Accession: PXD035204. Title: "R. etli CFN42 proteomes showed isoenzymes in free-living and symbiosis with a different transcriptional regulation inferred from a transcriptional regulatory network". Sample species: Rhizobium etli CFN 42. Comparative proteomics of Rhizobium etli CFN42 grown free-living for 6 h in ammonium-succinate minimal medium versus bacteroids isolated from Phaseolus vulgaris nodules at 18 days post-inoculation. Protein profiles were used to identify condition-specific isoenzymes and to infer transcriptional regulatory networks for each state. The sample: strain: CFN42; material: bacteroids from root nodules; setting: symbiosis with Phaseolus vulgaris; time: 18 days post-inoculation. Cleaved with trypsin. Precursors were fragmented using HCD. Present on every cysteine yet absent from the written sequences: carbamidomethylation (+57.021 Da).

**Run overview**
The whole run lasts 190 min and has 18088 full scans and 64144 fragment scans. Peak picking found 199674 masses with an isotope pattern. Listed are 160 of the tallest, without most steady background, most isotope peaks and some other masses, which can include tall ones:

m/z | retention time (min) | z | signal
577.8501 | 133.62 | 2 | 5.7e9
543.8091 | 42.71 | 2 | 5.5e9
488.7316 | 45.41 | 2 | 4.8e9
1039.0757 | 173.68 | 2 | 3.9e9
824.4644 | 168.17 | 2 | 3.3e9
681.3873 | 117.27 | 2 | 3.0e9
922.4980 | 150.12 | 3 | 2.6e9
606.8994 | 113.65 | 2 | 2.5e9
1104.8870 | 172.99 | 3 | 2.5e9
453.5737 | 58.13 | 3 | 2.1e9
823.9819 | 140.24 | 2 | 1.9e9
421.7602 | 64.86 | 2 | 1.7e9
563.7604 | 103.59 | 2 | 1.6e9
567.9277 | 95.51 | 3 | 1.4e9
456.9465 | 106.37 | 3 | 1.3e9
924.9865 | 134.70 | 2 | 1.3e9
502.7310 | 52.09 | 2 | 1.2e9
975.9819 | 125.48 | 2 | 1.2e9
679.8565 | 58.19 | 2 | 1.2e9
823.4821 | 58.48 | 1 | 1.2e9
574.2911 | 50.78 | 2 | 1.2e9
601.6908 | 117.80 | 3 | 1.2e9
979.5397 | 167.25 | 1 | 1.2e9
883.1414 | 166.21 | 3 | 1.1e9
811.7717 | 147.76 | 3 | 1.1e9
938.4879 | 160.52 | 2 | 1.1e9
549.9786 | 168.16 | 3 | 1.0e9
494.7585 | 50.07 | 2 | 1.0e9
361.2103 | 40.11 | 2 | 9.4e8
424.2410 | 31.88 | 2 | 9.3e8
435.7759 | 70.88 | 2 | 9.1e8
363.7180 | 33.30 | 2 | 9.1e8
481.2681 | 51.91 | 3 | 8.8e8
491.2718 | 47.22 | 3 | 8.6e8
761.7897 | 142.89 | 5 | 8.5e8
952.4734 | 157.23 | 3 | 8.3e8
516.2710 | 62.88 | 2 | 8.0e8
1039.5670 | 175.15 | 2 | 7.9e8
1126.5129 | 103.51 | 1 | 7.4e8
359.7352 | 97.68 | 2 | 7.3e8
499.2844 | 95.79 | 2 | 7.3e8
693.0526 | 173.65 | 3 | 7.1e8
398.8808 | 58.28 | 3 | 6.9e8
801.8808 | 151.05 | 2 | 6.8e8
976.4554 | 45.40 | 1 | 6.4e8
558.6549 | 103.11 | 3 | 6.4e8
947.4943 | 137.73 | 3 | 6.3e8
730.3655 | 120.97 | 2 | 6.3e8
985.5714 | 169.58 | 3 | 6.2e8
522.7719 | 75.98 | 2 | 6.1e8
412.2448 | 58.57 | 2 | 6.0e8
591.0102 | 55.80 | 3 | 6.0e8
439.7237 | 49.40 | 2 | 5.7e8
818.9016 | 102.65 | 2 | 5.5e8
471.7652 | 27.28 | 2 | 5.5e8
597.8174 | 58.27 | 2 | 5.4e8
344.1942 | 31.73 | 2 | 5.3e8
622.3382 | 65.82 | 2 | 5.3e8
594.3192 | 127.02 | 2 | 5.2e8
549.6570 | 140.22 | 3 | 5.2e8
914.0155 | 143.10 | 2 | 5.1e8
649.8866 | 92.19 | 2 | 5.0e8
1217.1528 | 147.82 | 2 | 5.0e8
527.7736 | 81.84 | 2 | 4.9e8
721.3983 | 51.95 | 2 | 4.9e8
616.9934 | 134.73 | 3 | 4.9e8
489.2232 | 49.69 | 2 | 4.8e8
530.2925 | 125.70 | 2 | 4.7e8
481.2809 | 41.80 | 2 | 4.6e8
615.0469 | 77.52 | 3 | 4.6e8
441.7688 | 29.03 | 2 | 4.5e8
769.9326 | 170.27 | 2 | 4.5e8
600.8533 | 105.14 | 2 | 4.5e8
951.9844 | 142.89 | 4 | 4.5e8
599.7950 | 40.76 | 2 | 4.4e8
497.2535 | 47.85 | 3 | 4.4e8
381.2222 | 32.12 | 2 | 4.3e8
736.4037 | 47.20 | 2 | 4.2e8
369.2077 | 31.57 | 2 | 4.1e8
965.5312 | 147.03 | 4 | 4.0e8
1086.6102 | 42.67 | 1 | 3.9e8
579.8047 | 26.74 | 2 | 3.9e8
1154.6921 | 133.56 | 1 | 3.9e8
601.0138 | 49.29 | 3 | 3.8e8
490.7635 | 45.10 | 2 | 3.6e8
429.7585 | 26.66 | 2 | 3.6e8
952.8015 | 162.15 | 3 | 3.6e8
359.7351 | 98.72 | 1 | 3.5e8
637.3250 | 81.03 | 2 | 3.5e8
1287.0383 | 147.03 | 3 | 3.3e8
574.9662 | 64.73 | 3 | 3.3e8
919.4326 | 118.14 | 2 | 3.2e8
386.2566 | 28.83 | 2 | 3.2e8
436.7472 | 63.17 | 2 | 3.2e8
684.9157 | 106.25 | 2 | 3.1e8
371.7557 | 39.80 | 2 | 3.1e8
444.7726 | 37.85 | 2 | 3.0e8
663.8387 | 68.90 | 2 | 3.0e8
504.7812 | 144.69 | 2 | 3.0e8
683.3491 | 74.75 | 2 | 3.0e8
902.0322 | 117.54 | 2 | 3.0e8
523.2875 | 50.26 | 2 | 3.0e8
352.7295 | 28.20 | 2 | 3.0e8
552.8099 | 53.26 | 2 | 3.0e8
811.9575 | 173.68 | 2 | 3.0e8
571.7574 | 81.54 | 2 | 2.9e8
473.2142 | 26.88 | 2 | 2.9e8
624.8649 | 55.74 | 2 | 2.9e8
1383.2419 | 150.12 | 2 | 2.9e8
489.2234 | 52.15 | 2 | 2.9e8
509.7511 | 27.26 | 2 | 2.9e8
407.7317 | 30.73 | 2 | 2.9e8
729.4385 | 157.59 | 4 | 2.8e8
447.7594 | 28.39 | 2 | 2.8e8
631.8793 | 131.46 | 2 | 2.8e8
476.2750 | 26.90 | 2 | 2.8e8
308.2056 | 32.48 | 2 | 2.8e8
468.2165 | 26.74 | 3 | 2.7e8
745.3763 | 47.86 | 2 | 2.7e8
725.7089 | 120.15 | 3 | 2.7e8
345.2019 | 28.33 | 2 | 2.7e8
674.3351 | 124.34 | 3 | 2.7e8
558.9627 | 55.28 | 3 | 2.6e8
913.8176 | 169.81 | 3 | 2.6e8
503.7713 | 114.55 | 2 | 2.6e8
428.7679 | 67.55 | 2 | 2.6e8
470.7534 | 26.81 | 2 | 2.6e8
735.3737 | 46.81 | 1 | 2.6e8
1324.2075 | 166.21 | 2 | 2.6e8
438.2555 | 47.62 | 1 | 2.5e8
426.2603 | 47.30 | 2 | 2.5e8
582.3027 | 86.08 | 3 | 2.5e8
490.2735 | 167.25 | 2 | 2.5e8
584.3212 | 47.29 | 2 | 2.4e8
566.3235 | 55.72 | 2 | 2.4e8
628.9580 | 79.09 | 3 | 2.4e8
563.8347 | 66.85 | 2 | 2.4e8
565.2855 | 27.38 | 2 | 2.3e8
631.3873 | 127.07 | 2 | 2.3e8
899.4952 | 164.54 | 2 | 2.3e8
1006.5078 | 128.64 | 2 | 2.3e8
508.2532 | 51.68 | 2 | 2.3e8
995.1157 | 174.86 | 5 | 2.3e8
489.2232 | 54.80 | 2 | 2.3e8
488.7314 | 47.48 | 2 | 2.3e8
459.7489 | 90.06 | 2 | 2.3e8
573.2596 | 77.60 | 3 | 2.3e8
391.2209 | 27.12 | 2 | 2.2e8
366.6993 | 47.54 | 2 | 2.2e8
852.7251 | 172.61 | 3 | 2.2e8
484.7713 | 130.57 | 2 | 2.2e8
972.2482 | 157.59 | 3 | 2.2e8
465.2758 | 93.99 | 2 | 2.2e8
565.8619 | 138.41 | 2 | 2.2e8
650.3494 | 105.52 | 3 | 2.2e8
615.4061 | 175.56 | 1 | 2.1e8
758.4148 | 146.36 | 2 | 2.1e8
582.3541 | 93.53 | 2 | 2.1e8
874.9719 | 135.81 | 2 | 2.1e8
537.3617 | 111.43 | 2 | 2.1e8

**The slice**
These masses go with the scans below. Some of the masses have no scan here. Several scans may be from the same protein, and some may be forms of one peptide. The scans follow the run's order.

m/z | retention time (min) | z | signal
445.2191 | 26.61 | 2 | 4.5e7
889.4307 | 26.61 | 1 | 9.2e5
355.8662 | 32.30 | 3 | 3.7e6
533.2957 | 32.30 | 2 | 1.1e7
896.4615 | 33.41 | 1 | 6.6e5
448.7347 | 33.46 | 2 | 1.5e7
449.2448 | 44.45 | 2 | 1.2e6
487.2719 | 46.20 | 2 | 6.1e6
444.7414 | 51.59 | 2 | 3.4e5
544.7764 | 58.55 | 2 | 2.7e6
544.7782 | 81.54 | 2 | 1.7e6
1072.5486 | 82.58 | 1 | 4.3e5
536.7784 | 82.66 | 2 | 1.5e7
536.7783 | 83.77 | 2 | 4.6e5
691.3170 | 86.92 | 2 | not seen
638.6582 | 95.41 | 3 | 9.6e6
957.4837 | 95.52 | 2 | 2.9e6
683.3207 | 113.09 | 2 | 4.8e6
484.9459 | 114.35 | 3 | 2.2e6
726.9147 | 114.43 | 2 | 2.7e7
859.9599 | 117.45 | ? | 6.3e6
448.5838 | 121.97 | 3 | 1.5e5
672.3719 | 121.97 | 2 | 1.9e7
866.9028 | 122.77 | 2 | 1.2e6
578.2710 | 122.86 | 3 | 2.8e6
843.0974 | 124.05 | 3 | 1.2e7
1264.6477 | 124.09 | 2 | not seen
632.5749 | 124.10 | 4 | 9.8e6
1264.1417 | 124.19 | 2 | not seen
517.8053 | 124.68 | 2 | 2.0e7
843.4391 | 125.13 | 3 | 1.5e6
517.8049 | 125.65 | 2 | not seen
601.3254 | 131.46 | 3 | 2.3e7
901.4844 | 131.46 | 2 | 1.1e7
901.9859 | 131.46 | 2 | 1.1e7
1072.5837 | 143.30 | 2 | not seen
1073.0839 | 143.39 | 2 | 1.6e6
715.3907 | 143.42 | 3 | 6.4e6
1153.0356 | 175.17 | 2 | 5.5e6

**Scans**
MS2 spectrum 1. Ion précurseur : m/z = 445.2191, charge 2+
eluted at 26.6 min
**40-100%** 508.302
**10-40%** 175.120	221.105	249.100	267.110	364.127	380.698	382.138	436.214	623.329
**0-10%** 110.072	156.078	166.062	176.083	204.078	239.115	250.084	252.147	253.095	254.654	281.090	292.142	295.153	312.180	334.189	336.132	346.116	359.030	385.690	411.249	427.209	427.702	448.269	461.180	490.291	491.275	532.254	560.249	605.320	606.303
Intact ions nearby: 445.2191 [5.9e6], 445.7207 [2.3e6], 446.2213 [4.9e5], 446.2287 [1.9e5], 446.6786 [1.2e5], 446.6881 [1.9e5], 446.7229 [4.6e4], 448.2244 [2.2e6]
Sequence: EHDPVHR
Match probability: 99%
Explained peaks: immonium H 110.072 | y1+ 175.120 | a2+ 239.115 | b2-H2O+ 249.100 | int. HD 253.095 | y4++ 254.654 | b2+ 267.110 | y2-NH3+ 295.153 | y2+ 312.180 | int. PVH 334.189 | b3-H2O+ 364.127 | y6++ 380.698 | b3+ 382.138 | y3+ 411.249 | p-H2O++ 436.214 | b4-H2O+ 461.180 | y4-H2O+ 490.291 | y4-NH3+ 491.275 | y4+ 508.302 | b5-H2O+ 560.249 | y5-H2O+ 605.320 | y5-NH3+ 606.303 | y5+ 623.329

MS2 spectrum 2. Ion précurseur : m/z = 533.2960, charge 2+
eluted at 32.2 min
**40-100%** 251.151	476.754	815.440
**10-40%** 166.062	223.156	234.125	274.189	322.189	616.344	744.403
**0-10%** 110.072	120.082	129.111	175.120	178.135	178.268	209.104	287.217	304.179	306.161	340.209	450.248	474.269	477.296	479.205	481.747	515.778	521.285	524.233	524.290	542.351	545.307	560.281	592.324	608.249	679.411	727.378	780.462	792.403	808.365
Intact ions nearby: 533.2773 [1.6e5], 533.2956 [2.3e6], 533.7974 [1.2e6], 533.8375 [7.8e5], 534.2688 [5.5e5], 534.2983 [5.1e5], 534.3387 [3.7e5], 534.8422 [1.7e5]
Sequence: LHAQAAAEVR
Match probability: 99%
Explained peaks: immonium H 110.072 | y1+ 175.120 | int. HA 209.104 | a2+ 223.156 | b2+ 251.151 | y2+ 274.189 | b3-H2O+ 304.179 | b3+ 322.189 | b4+ 450.248 | y4+ 474.269 | y9++ 476.754 | b5+ 521.285 | p-H2O++ 524.290 | y5+ 545.307 | b6+ 592.324 | y6+ 616.344 | y7-NH3+ 727.378 | y7+ 744.403 | b8+ 792.403 | y8+ 815.440

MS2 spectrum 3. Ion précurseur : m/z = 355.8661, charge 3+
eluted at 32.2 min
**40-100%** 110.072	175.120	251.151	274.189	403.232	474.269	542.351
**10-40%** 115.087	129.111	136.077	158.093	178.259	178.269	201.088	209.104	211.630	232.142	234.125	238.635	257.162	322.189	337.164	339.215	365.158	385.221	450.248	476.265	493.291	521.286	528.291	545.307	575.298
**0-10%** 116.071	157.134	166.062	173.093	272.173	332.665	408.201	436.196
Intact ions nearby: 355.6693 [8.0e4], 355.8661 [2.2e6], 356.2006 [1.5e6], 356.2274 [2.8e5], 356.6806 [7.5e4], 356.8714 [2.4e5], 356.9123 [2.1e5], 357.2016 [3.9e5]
Same neutral mass as scan 2, in a different charge state and at about the same time. The peaks in common include scan 2's b2+, b3+, b4+, b5+, y1+, y2+, y4+ and y5+.
Sequence: LHAQAAAEVR
Match probability: 99%
Explained peaks: immonium H 110.072 | y1-NH3+ 158.093 | int. AE-CO 173.093 | y1+ 175.120 | int. AE 201.088 | int. HA 209.104 | b2+ 251.151 | y2-NH3+ 257.162 | y2+ 274.189 | b3+ 322.189 | int. HAQ 337.164 | y3-H2O+ 385.221 | y3+ 403.232 | int. HAQA 408.201 | b4+ 450.248 | y4+ 474.269 | a5+ 493.291 | b5+ 521.286 | y5+ 545.307 | b6-NH3+ 575.298

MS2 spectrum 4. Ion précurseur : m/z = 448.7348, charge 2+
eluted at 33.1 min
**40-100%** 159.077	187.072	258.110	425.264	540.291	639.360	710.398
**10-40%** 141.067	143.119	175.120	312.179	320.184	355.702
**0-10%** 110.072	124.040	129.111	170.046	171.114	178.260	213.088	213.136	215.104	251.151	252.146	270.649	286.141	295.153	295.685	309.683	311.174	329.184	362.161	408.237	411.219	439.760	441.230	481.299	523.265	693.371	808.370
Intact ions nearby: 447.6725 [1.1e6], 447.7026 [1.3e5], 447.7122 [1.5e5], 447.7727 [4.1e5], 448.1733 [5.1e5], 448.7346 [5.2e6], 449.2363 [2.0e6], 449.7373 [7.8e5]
Sequence: GEAVDLHR
Match probability: 99%
Explained peaks: immonium H 110.072 | int. AV-CO 143.119 | a2+ 159.077 | int. AV 171.114 | y1+ 175.120 | b2+ 187.072 | int. VD 215.104 | int. LH 251.151 | b3+ 258.110 | y4++ 270.649 | int. AVD 286.141 | y2-NH3+ 295.153 | y2+ 312.179 | y5++ 320.184 | y6++ 355.702 | y3-NH3+ 408.237 | y7-H2O++ 411.219 | y3+ 425.264 | y4-NH3+ 523.265 | y4+ 540.291 | y5+ 639.360 | y6-NH3+ 693.371 | y6+ 710.398

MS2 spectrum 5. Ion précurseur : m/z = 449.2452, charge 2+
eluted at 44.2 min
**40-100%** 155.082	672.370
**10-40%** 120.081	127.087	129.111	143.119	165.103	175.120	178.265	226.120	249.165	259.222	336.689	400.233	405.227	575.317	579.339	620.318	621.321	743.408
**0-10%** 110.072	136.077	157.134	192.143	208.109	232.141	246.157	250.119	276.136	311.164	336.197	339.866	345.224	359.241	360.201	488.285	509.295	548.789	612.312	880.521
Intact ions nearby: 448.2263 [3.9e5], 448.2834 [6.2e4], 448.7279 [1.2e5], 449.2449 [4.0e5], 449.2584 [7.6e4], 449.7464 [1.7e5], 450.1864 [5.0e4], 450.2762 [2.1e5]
Sequence: GPAPSELAR
Match probability: 99%
Explained peaks: a2+ 127.087 | b2+ 155.082 | y1+ 175.120 | b3-H2O+ 208.109 | b3+ 226.120 | y2+ 246.157 | y6++ 336.689 | y3+ 359.241 | y4+ 488.285 | y5+ 575.317 | y6+ 672.370 | y7+ 743.408

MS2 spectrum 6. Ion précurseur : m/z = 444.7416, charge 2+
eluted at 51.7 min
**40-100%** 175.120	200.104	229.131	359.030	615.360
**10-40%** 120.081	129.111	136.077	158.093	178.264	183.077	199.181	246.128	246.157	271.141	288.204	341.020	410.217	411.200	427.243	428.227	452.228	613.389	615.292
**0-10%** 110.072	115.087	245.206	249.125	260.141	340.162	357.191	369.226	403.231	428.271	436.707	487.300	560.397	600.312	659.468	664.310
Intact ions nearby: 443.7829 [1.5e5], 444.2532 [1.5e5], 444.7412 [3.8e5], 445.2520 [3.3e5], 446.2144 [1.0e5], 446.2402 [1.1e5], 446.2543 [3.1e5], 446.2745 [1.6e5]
Sequence: CLGAQLAR
Match probability: 98%
Explained peaks: y1-NH3+ 158.093 | y1+ 175.120 | y2-NH3+ 229.131 | a2+ 246.128 | y2+ 246.157 | y4+ 487.300 | y6+ 615.360

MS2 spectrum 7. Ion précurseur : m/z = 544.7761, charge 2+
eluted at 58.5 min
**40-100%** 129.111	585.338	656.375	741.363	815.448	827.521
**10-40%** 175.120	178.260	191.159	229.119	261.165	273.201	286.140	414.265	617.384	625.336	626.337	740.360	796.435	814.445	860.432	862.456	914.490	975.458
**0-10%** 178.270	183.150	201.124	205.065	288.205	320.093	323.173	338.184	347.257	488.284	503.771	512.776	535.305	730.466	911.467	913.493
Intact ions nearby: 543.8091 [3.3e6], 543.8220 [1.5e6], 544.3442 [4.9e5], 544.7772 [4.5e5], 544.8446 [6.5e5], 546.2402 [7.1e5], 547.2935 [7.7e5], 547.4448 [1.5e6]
Sequence: LDGM(+15.99)APALER
Match probability: 99%
Explained peaks: y1+ 175.120 | a2+ 201.124 | b2+ 229.119 | b3+ 286.140 | int. DGM(+15.99) 320.093 | y4+ 488.284 | p-CH4SO++ 512.776 | y5+ 585.338 | y6+ 656.375 | y8-CH4SO+ 796.435 | y8+ 860.432 | y9-CH4SO+ 911.467 | y9+ 975.458

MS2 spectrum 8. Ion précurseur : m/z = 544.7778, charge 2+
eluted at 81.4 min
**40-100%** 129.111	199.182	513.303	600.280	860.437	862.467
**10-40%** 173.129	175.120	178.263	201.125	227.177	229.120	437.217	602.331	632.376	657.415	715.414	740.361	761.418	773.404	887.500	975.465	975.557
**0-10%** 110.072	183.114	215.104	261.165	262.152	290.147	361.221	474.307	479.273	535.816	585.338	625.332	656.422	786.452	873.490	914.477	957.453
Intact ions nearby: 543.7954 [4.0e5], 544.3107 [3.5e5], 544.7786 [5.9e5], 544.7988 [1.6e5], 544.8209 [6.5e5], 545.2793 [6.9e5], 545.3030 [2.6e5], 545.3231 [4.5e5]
The same precursor as scan 7, but 23 min later. Shared peaks include scan 7's b2+, y1+, y5+, y8+ and y9+.
Sequence: LDGM(+15.99)APALER
Match probability: 90%
Explained peaks: y1+ 175.120 | a2+ 201.125 | b2+ 229.120 | y5+ 585.338 | y8+ 860.437 | y9-H2O+ 957.453 | y9+ 975.465

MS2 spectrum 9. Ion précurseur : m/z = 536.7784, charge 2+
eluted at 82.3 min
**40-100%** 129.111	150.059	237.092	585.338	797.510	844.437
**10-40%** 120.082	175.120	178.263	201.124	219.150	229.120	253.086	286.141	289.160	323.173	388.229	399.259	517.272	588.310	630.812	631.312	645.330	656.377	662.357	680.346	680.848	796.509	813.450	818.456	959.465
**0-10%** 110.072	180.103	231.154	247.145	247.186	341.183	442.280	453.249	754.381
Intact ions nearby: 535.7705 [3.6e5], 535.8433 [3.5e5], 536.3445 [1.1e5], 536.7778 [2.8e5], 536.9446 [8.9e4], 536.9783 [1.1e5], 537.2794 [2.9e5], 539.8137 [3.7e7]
Against scan 7, this peptide measures about 16.00 Da lighter. The peaks in common include that scan's b2+, b3+, y1+, y5+ and y6+. Shifted by that mass: that scan's y8+ to 844.437, y9+ to 959.465.
Sequence: LDGMAPALER
Match probability: 99%
Explained peaks: y1+ 175.120 | a2+ 201.124 | b2+ 229.120 | b3+ 286.141 | y5+ 585.338 | y6+ 656.377 | y8+ 844.437 | y9+ 959.465

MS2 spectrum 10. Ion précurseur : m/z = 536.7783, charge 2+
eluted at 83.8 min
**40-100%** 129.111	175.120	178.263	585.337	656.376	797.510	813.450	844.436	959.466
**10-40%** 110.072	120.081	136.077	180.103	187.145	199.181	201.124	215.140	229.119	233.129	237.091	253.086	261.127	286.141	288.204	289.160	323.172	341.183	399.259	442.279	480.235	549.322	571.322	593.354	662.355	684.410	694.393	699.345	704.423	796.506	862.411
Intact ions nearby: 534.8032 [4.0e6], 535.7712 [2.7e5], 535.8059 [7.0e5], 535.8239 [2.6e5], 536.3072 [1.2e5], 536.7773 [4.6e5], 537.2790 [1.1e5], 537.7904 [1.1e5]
The same precursor as scan 9. Recurring here: scan 9's b2+, b3+, y1+, y5+, y6+, y8+ and y9+.
Sequence: LDGMAPALER
Match probability: 99%
Explained peaks: y1+ 175.120 | a2+ 201.124 | b2+ 229.119 | b3+ 286.141 | y9++ 480.235 | y5+ 585.337 | y6+ 656.376 | y8+ 844.436 | y9+ 959.466

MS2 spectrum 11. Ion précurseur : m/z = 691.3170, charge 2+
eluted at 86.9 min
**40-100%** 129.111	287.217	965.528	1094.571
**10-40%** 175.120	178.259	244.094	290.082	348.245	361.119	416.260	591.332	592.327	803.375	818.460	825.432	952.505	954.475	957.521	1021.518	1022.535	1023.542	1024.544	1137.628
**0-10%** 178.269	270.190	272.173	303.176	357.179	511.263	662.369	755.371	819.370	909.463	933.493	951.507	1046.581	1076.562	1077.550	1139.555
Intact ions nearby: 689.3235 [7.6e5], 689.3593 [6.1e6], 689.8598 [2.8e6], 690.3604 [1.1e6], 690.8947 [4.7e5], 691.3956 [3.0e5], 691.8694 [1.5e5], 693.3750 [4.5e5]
Sequence: CEAPAM(+15.99)FSSIPR
Match probability: 90%
Explained peaks: y1+ 175.120 | y2+ 272.173 | b2+ 290.082 | b3+ 361.119 | y9++ 511.263 | y9-CH4SO+ 957.521 | y9+ 1021.518
Likely interfering peptide: ENGQEYATLAMR (2+, m/z 691.82): b2+ 244.094 | y5+ 591.332 | y6+ 662.369 | y7+ 825.432 | y8+ 954.475 | y10+ 1139.555

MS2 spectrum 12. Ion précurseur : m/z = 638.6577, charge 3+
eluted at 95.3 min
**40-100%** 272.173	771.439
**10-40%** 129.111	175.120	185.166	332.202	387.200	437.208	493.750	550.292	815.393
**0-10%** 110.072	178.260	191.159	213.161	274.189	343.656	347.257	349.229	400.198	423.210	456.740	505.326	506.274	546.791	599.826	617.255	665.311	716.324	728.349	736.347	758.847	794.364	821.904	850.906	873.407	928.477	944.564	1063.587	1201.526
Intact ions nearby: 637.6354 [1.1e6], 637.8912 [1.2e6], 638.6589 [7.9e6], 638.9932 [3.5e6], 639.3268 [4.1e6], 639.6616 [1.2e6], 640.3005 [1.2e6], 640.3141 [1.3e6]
Sequence: VLIAAGNRDPDAFADPDR with an M+1 precursor
Match probability: 85%
Explained peaks: y1+ 175.120 | a2+ 185.166 | b2+ 213.161 | y3+ 387.200 | y14++ 758.847 | y15++ 794.364 | y16++ 850.906

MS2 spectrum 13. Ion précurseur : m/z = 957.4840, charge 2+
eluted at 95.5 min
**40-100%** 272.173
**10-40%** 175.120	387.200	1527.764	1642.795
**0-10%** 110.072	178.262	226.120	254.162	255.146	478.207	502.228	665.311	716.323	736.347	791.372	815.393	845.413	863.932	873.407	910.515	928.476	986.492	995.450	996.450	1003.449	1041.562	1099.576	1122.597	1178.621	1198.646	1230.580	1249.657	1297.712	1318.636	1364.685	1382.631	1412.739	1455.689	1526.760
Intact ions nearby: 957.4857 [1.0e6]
Sequence: VLIAAGNRDPDAFADDPR with an M+1 precursor
Match probability: 60%
Alternative assignments: VLIAAGNRDPDAFADPDR with an M+1 precursor (15%)
The order of two neighbouring residues is in doubt.
Explained peaks, assuming the first: y1+ 175.120 | y2-H2O+ 254.162 | y2-NH3+ 255.146 | y2+ 272.173 | y3+ 387.200 | y4+ 502.228 | y7+ 791.372 | b9+ 910.515 | y9+ 1003.449 | b11+ 1122.597 | b15+ 1526.760 | b15+ isotope 1527.764

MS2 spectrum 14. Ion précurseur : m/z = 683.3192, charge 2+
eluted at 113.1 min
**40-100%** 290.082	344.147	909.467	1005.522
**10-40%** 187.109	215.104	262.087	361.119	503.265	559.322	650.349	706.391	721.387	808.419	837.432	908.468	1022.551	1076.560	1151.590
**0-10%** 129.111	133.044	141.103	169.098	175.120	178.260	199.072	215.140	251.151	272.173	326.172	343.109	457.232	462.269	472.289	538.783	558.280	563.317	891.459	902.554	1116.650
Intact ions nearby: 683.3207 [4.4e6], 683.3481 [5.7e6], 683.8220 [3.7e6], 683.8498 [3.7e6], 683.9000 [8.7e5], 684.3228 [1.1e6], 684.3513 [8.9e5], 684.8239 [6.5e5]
Against scan 11, the neutral mass is about 16.00 Da lighter. Shared peaks include scan 11's b2+, b3+, y1+ and y2+. Shifted by that mass, divided by the ion's charge: that scan's y9+ to 1005.522, y9++ to 503.265.
Sequence: CEAPAMFSSIPR
Match probability: 99%
Explained peaks: a1+ 133.044 | int. AP-CO 141.103 | int. AP 169.098 | y1+ 175.120 | a2+ 262.087 | y2+ 272.173 | b2+ 290.082 | b3-H2O+ 343.109 | b3+ 361.119 | y4+ 472.289 | y9++ 503.265 | y10++ 538.783 | y5+ 559.322 | y6+ 706.391 | y7+ 837.432 | y8+ 908.468 | y9+ 1005.522 | y10+ 1076.560
Likely interfering peptide: DVEITSASTTSVR (2+, m/z 683.35): b2+ 215.104 | b3+ 344.147 | b4+ 457.232 | y4+ 462.269 | b5+ 558.280 | y5+ 563.317 | y6+ 650.349 | y7+ 721.387 | y8+ 808.419 | y9+ 909.467 | y10+ 1022.551 | y11+ 1151.590

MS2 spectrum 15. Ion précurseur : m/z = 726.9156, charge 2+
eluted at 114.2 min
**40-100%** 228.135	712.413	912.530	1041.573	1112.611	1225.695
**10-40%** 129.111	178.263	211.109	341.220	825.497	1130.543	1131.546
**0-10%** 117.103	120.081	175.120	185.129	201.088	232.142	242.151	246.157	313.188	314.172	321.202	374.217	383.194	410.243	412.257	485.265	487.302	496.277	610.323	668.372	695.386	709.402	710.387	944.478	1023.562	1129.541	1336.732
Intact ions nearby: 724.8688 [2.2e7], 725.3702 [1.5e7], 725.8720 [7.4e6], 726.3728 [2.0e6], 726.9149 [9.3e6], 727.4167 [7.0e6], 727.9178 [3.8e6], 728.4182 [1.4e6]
Sequence: VQLAESLPQIQAR
Match probability: 99%
Explained peaks: y1+ 175.120 | int. LA 185.129 | int. AE 201.088 | b2-NH3+ 211.109 | b2+ 228.135 | int. QL 242.151 | y2+ 246.157 | int. QLA 313.188 | int. LAE 314.172 | b3+ 341.220 | y3+ 374.217 | b4+ 412.257 | y4+ 487.302 | b6-H2O+ 610.323 | y12-H2O++ 668.372 | y6-NH3+ 695.386 | y6+ 712.413 | y7+ 825.497 | y8+ 912.530 | y9-H2O+ 1023.562 | y9+ 1041.573 | y10+ 1112.611 | y11+ 1225.695 | y12-NH3+ 1336.732

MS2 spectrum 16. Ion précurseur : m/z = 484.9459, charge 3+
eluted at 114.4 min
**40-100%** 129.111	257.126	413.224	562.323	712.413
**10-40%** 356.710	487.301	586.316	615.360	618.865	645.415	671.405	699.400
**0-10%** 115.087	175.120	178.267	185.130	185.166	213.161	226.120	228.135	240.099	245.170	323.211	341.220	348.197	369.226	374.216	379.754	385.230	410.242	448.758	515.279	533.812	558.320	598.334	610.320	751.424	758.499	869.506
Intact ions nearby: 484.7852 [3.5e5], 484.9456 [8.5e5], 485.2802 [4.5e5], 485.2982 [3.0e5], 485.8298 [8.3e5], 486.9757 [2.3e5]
The same neutral mass as scan 15, at another charge and at about the same time. Recurring here: that scan's b2+, b3+, y1+, y3+, y4+ and y6+.
Sequence: VQLAESLPQIQAR
Match probability: 99%
Explained peaks: y1+ 175.120 | b2+ 228.135 | b3-H2O+ 323.211 | b3+ 341.220 | y6-NH3++ 348.197 | y6++ 356.710 | y3+ 374.216 | y4+ 487.301 | y5-NH3+ 598.334 | b6-H2O+ 610.320 | y5+ 615.360 | y6+ 712.413
Likely interfering peptide: RLGMGALLGVAQGSVRPPR (4+, m/z 484.53): y3+ 369.226 | b5+ 515.279 | b6+ 586.316 | b7+ 699.400 | b9+ 869.506

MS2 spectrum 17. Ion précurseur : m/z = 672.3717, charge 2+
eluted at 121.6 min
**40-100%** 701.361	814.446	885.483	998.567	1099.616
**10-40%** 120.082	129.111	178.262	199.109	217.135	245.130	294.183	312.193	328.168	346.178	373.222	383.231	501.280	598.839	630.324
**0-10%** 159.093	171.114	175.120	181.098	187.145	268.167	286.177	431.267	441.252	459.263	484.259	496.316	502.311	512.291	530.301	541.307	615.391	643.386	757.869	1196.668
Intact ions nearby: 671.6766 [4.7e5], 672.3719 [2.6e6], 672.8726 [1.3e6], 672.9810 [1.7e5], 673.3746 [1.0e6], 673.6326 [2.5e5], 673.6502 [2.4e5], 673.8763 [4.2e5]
Sequence: FPTLALAEQPTR
Match probability: 99%
Explained peaks: immonium F 120.082 | int. PT-CO 171.114 | y1+ 175.120 | int. PT-H2O 181.098 | int. PT 199.109 | a2+ 217.135 | b2+ 245.130 | int. TLA-H2O 268.167 | int. TLA 286.177 | int. PTL-H2O 294.183 | int. PTL 312.193 | b3-H2O+ 328.168 | b3+ 346.178 | y3+ 373.222 | int. PTLA 383.231 | a4+ 431.267 | b4-H2O+ 441.252 | b4+ 459.263 | y4-NH3+ 484.259 | int. PTLAL 496.316 | y4+ 501.280 | b5-H2O+ 512.291 | b5+ 530.301 | y10-H2O++ 541.307 | y11++ 598.839 | a6+ 615.391 | y5+ 630.324 | b6+ 643.386 | y6+ 701.361 | y7+ 814.446 | y8+ 885.483 | y9+ 998.567 | y10+ 1099.616 | y11+ 1196.668

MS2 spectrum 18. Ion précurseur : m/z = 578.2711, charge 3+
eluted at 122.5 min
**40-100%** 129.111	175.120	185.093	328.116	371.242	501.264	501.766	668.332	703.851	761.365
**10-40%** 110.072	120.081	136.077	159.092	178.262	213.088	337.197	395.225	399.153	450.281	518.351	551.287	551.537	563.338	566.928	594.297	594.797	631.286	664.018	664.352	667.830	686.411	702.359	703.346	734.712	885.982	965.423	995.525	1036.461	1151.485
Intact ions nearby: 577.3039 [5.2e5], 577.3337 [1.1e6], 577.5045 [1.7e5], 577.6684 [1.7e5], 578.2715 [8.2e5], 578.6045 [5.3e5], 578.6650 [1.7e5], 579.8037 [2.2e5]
Sequence: DPDAFADPDRFDPVR
Match probability: 99%
Explained peaks: immonium F 120.081 | y1+ 175.120 | a2+ 185.093 | b2+ 213.088 | b3+ 328.116 | y3+ 371.242 | y6++ 395.225 | b4+ 399.153 | y8++ 501.264 | y10++ 594.297 | int. PDRFD 631.286 | y11++ 667.830 | y12++ 703.346

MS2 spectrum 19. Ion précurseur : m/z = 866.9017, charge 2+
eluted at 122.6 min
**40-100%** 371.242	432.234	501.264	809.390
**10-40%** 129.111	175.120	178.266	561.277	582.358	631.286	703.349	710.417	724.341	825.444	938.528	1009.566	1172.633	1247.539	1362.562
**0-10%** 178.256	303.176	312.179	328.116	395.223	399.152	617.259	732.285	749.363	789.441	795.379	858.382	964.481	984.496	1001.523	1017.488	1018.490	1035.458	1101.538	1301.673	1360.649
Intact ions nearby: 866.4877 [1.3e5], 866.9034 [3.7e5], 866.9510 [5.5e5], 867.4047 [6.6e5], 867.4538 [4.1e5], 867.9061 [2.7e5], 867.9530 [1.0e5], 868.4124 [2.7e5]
Same neutral mass as scan 18, in a different charge state and at about the same time. Recurring here: that scan's b3+, b4+, y1+, y3+, y8++ and y12++.
Sequence: DPDAFADPDRFDPVR
Match probability: 99%
Explained peaks: y1+ 175.120 | b3+ 328.116 | y3+ 371.242 | b4+ 399.152 | y8++ 501.264 | b6+ 617.259 | int. PDRFD 631.286 | y12++ 703.349 | b7+ 732.285 | y6+ 789.441 | y14++ 809.390 | p-NH3++ 858.382 | y8-NH3+ 984.496 | y8+ 1001.523 | b11+ 1247.539 | b12+ 1362.562

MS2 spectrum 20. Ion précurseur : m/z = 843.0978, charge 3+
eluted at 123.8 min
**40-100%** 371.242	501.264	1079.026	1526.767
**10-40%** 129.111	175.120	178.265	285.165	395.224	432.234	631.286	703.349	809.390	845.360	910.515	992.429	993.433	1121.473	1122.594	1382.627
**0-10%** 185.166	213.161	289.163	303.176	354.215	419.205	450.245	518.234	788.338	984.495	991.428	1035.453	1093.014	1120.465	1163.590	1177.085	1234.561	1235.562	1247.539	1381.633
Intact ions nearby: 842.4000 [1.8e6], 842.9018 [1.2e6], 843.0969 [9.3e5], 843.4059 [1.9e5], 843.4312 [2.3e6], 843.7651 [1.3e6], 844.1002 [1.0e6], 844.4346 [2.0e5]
Compared with scan 18, this peptide measures about 794.48 Da heavier. Shared peaks include scan 18's y1+, y3+, y6++, y8++ and y12++. Shifted by that mass: scan 18's b3+ to 1122.594 (b11+ here).
Sequence: VLIAAGNRDPDAFADPDRFDPVR
Match probability: 90%
Explained peaks: y1+ 175.120 | a2+ 185.166 | b2+ 213.161 | y3-NH3+ 354.215 | y3+ 371.242 | y6++ 395.224 | int. DRF 419.205 | y8++ 501.264 | int. PDRFD 631.286 | y12++ 703.349 | y14++ 809.390 | b9+ 910.515 | y8-NH3+ 984.495 | b20++ 1079.026 | y20-NH3++ 1093.014 | b11+ 1122.594 | b22++ 1177.085 | b15+ 1526.767

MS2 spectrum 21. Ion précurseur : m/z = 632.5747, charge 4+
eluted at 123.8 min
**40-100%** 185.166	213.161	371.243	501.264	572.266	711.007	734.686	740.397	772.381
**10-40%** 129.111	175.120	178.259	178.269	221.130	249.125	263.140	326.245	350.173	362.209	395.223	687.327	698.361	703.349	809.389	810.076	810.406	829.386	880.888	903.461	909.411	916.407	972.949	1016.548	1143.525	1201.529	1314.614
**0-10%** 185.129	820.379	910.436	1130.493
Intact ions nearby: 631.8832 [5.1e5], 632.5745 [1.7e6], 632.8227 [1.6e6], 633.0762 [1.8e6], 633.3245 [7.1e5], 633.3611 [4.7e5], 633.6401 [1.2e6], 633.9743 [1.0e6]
Same neutral mass as scan 20, at another charge and at about the same time. The peaks in common include scan 20's b2+, y1+, y3+, y6++, y8++, y12++ and y14++.
Sequence: VLIAAGNRDPDAFADPDRFDPVR
Match probability: 99%
Explained peaks: y1+ 175.120 | int. IA 185.129 | a2+ 185.166 | b2+ 213.161 | b3+ 326.245 | y3+ 371.243 | y6++ 395.223 | y8++ 501.264 | y18+++ 687.327 | y12++ 703.349 | y19+++ 711.007 | y20+++ 734.686 | y21+++ 772.381 | y14++ 809.389 | y22+++ 810.076 | y22+++ isotope 810.406

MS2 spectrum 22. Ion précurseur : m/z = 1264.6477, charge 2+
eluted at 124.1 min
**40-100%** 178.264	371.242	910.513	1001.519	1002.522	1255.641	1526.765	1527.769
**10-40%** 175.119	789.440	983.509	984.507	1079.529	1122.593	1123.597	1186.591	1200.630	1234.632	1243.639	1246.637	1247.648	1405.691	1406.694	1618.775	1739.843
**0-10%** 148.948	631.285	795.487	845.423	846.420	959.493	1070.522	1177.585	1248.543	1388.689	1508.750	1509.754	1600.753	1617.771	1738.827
Sequence: VLIAAGNRDPDAFADPDRFDPVR with an M+1 precursor
Match probability: 90%
Explained peaks: y1+ 175.119 | y3+ 371.242 | int. PDRFD 631.285 | y6+ 789.440 | b8+ 795.487 | b9+ 910.513 | y8-H2O+ 983.509 | y8-H2O+ isotope 984.507 | y8+ 1001.519 | y8+ isotope 1002.522 | b11+ 1122.593 | b11+ isotope 1123.597 | y12+ 1405.691 | y12+ isotope 1406.694 | b15-H2O+ 1508.750 | b15-H2O+ isotope 1509.754 | b15+ 1526.765 | b15+ isotope 1527.769 | y14-NH3+ 1600.753 | y14+ 1617.771 | y14+ isotope 1618.775

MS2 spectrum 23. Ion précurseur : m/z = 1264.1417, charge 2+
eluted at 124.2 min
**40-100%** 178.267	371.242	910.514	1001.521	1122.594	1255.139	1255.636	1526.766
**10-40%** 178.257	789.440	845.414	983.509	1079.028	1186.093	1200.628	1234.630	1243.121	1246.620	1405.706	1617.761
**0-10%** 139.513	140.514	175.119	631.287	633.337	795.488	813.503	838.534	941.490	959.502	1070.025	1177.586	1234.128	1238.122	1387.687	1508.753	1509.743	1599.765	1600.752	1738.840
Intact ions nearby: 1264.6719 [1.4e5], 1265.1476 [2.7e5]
Same neutral mass as scan 20, at another charge and at about the same time. Shared peaks include that scan's b9+, b11+, b15+, b20++, y1+ and y3+.
Sequence: VLIAAGNRDPDAFADPDRFDPVR
Match probability: 90%
Explained peaks: y1+ 175.119 | y3+ 371.242 | int. PDRFD 631.287 | y5+ 633.337 | y6+ 789.440 | b8+ 795.488 | b9+ 910.514 | y8-H2O+ 983.509 | y8+ 1001.521 | b20-H2O++ 1070.025 | b20++ 1079.028 | b11+ 1122.594 | p-H2O++ 1255.139 | p-NH3++ 1255.636 | y12-H2O+ 1387.687 | b15-H2O+ 1508.753 | b15-NH3+ 1509.743 | b15+ 1526.766 | y14-H2O+ 1599.765 | y14-NH3+ 1600.752 | y14+ 1617.761 | b17+ 1738.840

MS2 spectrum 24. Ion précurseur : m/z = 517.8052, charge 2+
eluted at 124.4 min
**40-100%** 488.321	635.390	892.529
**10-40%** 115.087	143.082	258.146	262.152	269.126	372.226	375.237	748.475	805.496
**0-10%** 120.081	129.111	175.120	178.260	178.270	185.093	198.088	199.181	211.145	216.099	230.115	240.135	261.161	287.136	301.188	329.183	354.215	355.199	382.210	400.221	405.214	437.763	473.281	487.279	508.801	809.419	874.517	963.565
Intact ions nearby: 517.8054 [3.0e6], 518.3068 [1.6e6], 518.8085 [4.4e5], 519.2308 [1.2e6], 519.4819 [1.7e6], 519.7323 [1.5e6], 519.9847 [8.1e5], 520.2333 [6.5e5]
Sequence: AASGLFLLSR
Match probability: 99%
Explained peaks: a2+ 115.087 | immonium F 120.081 | b2+ 143.082 | y1+ 175.120 | int. ASG-H2O 198.088 | int. ASG 216.099 | b3+ 230.115 | int. SGL-H2O 240.135 | int. SGL 258.146 | int. LF 261.161 | y2+ 262.152 | b4-H2O+ 269.126 | b4+ 287.136 | int. ASGL 329.183 | a5+ 372.226 | y3+ 375.237 | b5-H2O+ 382.210 | b5+ 400.221 | int. SGLF 405.214 | y8-H2O++ 437.763 | y9-H2O++ 473.281 | y4+ 488.321 | p-H2O++ 508.801 | y5+ 635.390 | y6+ 748.475 | y7+ 805.496 | y8-H2O+ 874.517 | y8+ 892.529 | y9+ 963.565

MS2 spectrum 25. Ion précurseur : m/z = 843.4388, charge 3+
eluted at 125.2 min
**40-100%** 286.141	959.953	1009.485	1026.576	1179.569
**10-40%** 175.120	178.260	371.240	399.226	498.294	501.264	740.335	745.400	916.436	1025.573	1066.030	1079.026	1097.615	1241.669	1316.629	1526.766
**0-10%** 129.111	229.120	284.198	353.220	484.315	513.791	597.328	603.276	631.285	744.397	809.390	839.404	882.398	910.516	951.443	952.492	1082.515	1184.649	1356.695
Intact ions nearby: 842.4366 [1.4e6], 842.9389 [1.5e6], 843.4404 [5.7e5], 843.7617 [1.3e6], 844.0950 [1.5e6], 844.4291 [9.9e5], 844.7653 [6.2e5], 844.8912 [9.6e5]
Sequence: VLIAAGNRDPDAFADPDRFDPVR with an M+1 precursor
Match probability: 60%
Explained peaks: y1+ 175.120 | y3+ 371.240 | y8++ 501.264 | y14++ 809.390 | b9+ 910.516 | b20++ 1079.026 | b15+ 1526.766

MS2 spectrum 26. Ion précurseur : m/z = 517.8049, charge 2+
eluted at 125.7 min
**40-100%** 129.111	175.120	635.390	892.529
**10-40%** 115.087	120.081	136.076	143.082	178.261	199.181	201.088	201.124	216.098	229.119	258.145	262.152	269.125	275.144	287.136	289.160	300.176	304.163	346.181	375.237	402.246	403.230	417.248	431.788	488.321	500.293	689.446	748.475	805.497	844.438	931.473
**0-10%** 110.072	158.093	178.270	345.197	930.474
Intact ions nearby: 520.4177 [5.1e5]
The same precursor as scan 24. Recurring here: that scan's y1+, y2+, y3+, y4+, y5+, y6+, y7+ and y8+.
Sequence: AASGLFLLSR
Match probability: 99%
Explained peaks: a2+ 115.087 | immonium F 120.081 | b2+ 143.082 | y1-NH3+ 158.093 | y1+ 175.120 | int. LS 201.124 | int. ASG 216.098 | int. SGL 258.145 | y2+ 262.152 | b4-H2O+ 269.125 | b4+ 287.136 | y3+ 375.237 | y4+ 488.321 | y5+ 635.390 | y6+ 748.475 | y7+ 805.497 | y8+ 892.529

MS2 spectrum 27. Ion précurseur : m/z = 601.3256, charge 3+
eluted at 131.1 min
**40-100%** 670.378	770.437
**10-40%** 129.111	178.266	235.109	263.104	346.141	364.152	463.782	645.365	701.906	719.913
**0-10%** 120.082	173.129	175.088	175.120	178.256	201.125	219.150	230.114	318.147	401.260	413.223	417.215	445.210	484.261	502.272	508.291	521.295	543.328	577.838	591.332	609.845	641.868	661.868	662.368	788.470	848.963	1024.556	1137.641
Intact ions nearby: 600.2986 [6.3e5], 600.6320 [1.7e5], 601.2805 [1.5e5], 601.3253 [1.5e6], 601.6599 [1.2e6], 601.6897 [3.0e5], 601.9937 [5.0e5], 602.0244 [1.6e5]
Sequence: DFTVGQIDNLRPSIAR
Match probability: 99%
Explained peaks: immonium F 120.082 | int. TV-CO 173.129 | y1+ 175.120 | int. TV 201.125 | a2+ 235.109 | b2+ 263.104 | b3-H2O+ 346.141 | b3+ 364.152 | b4-H2O+ 445.210 | y8++ 463.782 | y9++ 521.295 | y5+ 543.328 | y10++ 577.838 | y11++ 641.868 | y12-NH3++ 661.868 | y12-NH3++ isotope 662.368 | y12++ 670.378 | y13++ 719.913 | y14++ 770.437 | y9-NH3+ 1024.556 | y10-NH3+ 1137.641

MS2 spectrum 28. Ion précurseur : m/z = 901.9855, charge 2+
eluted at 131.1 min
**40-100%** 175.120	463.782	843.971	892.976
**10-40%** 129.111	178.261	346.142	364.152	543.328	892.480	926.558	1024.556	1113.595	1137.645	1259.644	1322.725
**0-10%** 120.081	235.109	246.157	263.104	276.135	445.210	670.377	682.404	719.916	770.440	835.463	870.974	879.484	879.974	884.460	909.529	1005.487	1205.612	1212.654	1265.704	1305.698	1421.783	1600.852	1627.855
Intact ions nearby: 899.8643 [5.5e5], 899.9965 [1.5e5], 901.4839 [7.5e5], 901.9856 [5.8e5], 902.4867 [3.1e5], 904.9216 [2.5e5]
Sequence: DFTVGQIDNLRPSIAR with an M+1 precursor
Match probability: 99%
Explained peaks: immonium F 120.081 | y1+ 175.120 | a2+ 235.109 | y2+ 246.157 | b2+ 263.104 | b3-H2O+ 346.142 | b3+ 364.152 | b4-H2O+ 445.210 | y8++ 463.782 | y5+ 543.328 | y12++ 670.377 | y6-NH3+ 682.404 | y13++ 719.916 | y14++ 770.440 | y15-NH3++ 835.463 | y15++ 843.971 | p-H2O++ 892.480 | p-NH3++ 892.976 | y8-NH3+ 909.529 | y8+ 926.558 | y9-NH3+ 1024.556 | y10-NH3+ 1137.645 | b11+ 1259.644 | y11-NH3+ 1265.704 | y12-NH3+ 1322.725 | y13-NH3+ 1421.783 | b15+ 1627.855

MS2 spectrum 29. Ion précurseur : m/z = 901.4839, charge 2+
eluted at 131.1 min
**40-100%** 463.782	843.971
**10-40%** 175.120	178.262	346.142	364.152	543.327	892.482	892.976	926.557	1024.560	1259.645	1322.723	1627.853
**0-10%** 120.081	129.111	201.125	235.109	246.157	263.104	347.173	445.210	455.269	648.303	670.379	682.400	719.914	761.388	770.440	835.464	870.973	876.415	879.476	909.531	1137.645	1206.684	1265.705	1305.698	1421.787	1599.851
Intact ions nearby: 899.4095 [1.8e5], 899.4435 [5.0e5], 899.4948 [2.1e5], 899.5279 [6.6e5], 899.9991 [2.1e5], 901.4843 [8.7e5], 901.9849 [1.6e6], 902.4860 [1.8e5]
Same neutral mass as scan 27, at another charge and at about the same time. Shared peaks include that scan's b2+, b3+, y1+, y5+, y8++, y12++, y13++ and y14++.
Sequence: DFTVGQIDNLRPSIAR
Match probability: 99%
Explained peaks: immonium F 120.081 | y1+ 175.120 | int. TV 201.125 | a2+ 235.109 | y2+ 246.157 | b2+ 263.104 | b3-H2O+ 346.142 | b3+ 364.152 | b4-H2O+ 445.210 | y8-NH3++ 455.269 | y8++ 463.782 | y5+ 543.327 | b6+ 648.303 | y12++ 670.379 | y6-NH3+ 682.400 | y13++ 719.914 | b7+ 761.388 | y14++ 770.440 | y15-NH3++ 835.464 | y15++ 843.971 | b8+ 876.415 | p-H2O++ 892.482 | p-NH3++ 892.976 | y8-NH3+ 909.531 | y8+ 926.557 | y9-NH3+ 1024.560 | y10-NH3+ 1137.645 | b11+ 1259.645 | y11-NH3+ 1265.705 | y12-NH3+ 1322.723 | y13-NH3+ 1421.787 | a15+ 1599.851 | b15+ 1627.853

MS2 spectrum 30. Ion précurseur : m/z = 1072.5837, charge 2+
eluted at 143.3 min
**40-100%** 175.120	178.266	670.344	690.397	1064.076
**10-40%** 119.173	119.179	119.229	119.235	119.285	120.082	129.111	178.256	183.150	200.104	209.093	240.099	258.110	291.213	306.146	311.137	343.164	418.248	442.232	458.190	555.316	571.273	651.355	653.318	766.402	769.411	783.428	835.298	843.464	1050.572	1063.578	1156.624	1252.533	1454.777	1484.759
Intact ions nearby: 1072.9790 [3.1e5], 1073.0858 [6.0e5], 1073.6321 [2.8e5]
Sequence: FPTLALAEQPTREPSAFLR
Match probability: 60%
Explained peaks: immonium F 120.082 | y1+ 175.120 | int. SAF 306.146 | y3-NH3+ 418.248 | int. LAEQ 442.232 | y11++ 651.355 | y6+ 690.397 | b8+ 843.464 | b10-H2O+ 1050.572 | p-H2O++ 1063.578 | p-NH3++ 1064.076 | y10-NH3+ 1156.624 | b13+ 1454.777 | y13-NH3+ 1484.759

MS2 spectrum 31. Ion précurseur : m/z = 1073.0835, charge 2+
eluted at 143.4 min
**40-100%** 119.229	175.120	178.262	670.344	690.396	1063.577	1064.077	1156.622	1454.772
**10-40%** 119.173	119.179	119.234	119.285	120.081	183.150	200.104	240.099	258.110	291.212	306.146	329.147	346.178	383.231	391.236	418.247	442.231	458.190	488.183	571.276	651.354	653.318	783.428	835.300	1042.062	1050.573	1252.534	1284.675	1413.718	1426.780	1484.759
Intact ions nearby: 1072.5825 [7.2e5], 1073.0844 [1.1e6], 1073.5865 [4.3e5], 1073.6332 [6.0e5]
Sequence: FPTLALAEQPTREPSAFLR with an M+1 precursor
Match probability: 60%
Explained peaks: immonium F 120.081 | y1+ 175.120 | int. EQ-H2O 240.099 | int. EQ 258.110 | int. SAF 306.146 | int. AEQ 329.147 | b3+ 346.178 | int. PTLA 383.231 | y3-NH3+ 418.247 | int. LAEQ 442.231 | y11++ 651.354 | y6+ 690.396 | b10-H2O+ 1050.573 | p-H2O++ 1063.577 | p-NH3++ 1064.077 | y10-NH3+ 1156.622 | y11-NH3+ 1284.675 | y12-NH3+ 1413.718 | a13+ 1426.780 | b13+ 1454.772 | y13-NH3+ 1484.759

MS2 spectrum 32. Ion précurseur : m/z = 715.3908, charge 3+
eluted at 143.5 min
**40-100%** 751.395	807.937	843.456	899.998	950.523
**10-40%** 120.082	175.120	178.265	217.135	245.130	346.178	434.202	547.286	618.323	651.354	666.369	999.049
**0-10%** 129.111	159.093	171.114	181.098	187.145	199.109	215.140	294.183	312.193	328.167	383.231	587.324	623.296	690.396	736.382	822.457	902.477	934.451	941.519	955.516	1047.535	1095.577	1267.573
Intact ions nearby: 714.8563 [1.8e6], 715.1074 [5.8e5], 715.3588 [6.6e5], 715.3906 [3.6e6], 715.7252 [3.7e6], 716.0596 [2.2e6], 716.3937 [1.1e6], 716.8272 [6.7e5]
Relative to scan 17, this peptide measures about 800.42 Da heavier. Shared peaks include that scan's b2+, b3+ and y1+. Shifted by that mass, divided by the ion's charge: scan 17's y11++ to 999.049 (y18++ here).
Sequence: FPTLALAEQPTREPSAFLR
Match probability: 99%
Explained peaks: immonium F 120.082 | int. PT-CO 171.114 | y1+ 175.120 | int. PT-H2O 181.098 | int. TL-CO 187.145 | int. PT 199.109 | int. TL 215.140 | a2+ 217.135 | b2+ 245.130 | int. PTL-H2O 294.183 | int. PTL 312.193 | b3-H2O+ 328.167 | b3+ 346.178 | int. PTLA 383.231 | y10++ 587.324 | y11++ 651.354 | y18+++ 666.369 | y6+ 690.396 | y13++ 751.395 | y14++ 807.937 | y16++ 899.998 | y17-H2O++ 941.519 | y17++ 950.523 | y18++ 999.049
Likely interfering peptide: HALWDLNSDSGAITLNSSAGNLAIGSDR (4+, m/z 714.61): y4+ 434.202 | y5+ 547.286 | y6+ 618.323 | b5+ 623.296 | b6+ 736.382 | y9+ 902.477 | b12+ 1267.573

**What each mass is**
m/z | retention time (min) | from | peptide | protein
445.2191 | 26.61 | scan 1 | EHDPVHR | Cytochrome P450 monooxygenase protein (Q8KLD8)
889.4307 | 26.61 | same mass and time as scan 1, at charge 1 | EHDPVHR | Cytochrome P450 monooxygenase protein (Q8KLD8)
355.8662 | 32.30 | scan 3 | LHAQAAAEVR | Cytochrome P450 monooxygenase protein (Q8KLD8)
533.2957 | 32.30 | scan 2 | LHAQAAAEVR | Cytochrome P450 monooxygenase protein (Q8KLD8)
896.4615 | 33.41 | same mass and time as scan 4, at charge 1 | GEAVDLHR | Cytochrome P450 monooxygenase protein (Q8KLD8)
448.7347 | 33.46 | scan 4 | GEAVDLHR | Cytochrome P450 monooxygenase protein (Q8KLD8)
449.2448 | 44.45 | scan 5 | GPAPSELAR | Cytochrome P450 monooxygenase protein (Q8KLD8)
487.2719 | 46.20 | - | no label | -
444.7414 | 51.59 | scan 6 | CLGAQLAR | Cytochrome P450 monooxygenase protein (Q8KLD8)
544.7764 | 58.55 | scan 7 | LDGM(+15.99)APALER | Cytochrome P450 monooxygenase protein (Q8KLD8)
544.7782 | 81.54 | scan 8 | LDGM(+15.99)APALER | Cytochrome P450 monooxygenase protein (Q8KLD8)
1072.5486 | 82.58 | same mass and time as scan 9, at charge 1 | LDGMAPALER | Cytochrome P450 monooxygenase protein (Q8KLD8)
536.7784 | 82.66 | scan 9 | LDGMAPALER | Cytochrome P450 monooxygenase protein (Q8KLD8)
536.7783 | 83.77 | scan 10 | LDGMAPALER | Cytochrome P450 monooxygenase protein (Q8KLD8)
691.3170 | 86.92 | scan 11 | CEAPAM(+15.99)FSSIPR | Cytochrome P450 monooxygenase protein (Q8KLD8)
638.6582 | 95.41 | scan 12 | VLIAAGNRDPDAFADPDR with an M+1 precursor | Cytochrome P450 monooxygenase protein (Q8KLD8)
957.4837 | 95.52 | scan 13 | VLIAAGNRDPDAFADDPR with an M+1 precursor (uncertain) | -
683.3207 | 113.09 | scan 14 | CEAPAMFSSIPR | Cytochrome P450 monooxygenase protein (Q8KLD8)
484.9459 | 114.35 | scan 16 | VQLAESLPQIQAR | Cytochrome P450 monooxygenase protein (Q8KLD8)
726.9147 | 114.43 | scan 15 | VQLAESLPQIQAR | Cytochrome P450 monooxygenase protein (Q8KLD8)
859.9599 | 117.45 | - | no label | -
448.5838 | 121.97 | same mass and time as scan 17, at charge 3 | FPTLALAEQPTR | Cytochrome P450 monooxygenase protein (Q8KLD8)
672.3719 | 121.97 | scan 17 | FPTLALAEQPTR | Cytochrome P450 monooxygenase protein (Q8KLD8)
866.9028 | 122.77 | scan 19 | DPDAFADPDRFDPVR | Cytochrome P450 monooxygenase protein (Q8KLD8)
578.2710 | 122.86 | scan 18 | DPDAFADPDRFDPVR | Cytochrome P450 monooxygenase protein (Q8KLD8)
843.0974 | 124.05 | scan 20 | VLIAAGNRDPDAFADPDRFDPVR | Cytochrome P450 monooxygenase protein (Q8KLD8)
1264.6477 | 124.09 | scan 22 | VLIAAGNRDPDAFADPDRFDPVR with an M+1 precursor | Cytochrome P450 monooxygenase protein (Q8KLD8)
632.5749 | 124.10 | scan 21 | VLIAAGNRDPDAFADPDRFDPVR | Cytochrome P450 monooxygenase protein (Q8KLD8)
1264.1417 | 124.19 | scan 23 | VLIAAGNRDPDAFADPDRFDPVR | Cytochrome P450 monooxygenase protein (Q8KLD8)
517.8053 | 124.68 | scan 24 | AASGLFLLSR | Cytochrome P450 monooxygenase protein (Q8KLD8)
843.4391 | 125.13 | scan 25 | VLIAAGNRDPDAFADPDRFDPVR with an M+1 precursor (uncertain) | Cytochrome P450 monooxygenase protein (Q8KLD8), if the peptide is right
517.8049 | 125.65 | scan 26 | AASGLFLLSR | Cytochrome P450 monooxygenase protein (Q8KLD8)
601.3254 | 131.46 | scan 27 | DFTVGQIDNLRPSIAR | Cytochrome P450 monooxygenase protein (Q8KLD8)
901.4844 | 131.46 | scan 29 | DFTVGQIDNLRPSIAR | Cytochrome P450 monooxygenase protein (Q8KLD8)
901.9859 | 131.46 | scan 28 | DFTVGQIDNLRPSIAR with an M+1 precursor | Cytochrome P450 monooxygenase protein (Q8KLD8)
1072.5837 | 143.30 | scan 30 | FPTLALAEQPTREPSAFLR (uncertain) | Cytochrome P450 monooxygenase protein (Q8KLD8), if the peptide is right
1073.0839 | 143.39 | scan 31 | FPTLALAEQPTREPSAFLR with an M+1 precursor (uncertain) | Cytochrome P450 monooxygenase protein (Q8KLD8), if the peptide is right
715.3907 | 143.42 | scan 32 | FPTLALAEQPTREPSAFLR | Cytochrome P450 monooxygenase protein (Q8KLD8)
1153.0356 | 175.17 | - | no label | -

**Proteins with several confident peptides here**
- Scans 1, 2, 3, 4, 5, 6, 7, 8, 9, 10, 11, 12, 14, 15, 16, 17, 18, 19, 20, 21, 22, 23, 24, 26, 27, 28, 29 and 32: 15 peptides of Cytochrome P450 monooxygenase protein (RHE_PD00251, Q8KLD8). These scans cover residues 35-51, 68-76, 112-127, 133-150, 297-308, 329-351, 376-415 and 424-433 of its 533 residues. Scans 25, 30 and 31 may belong here too.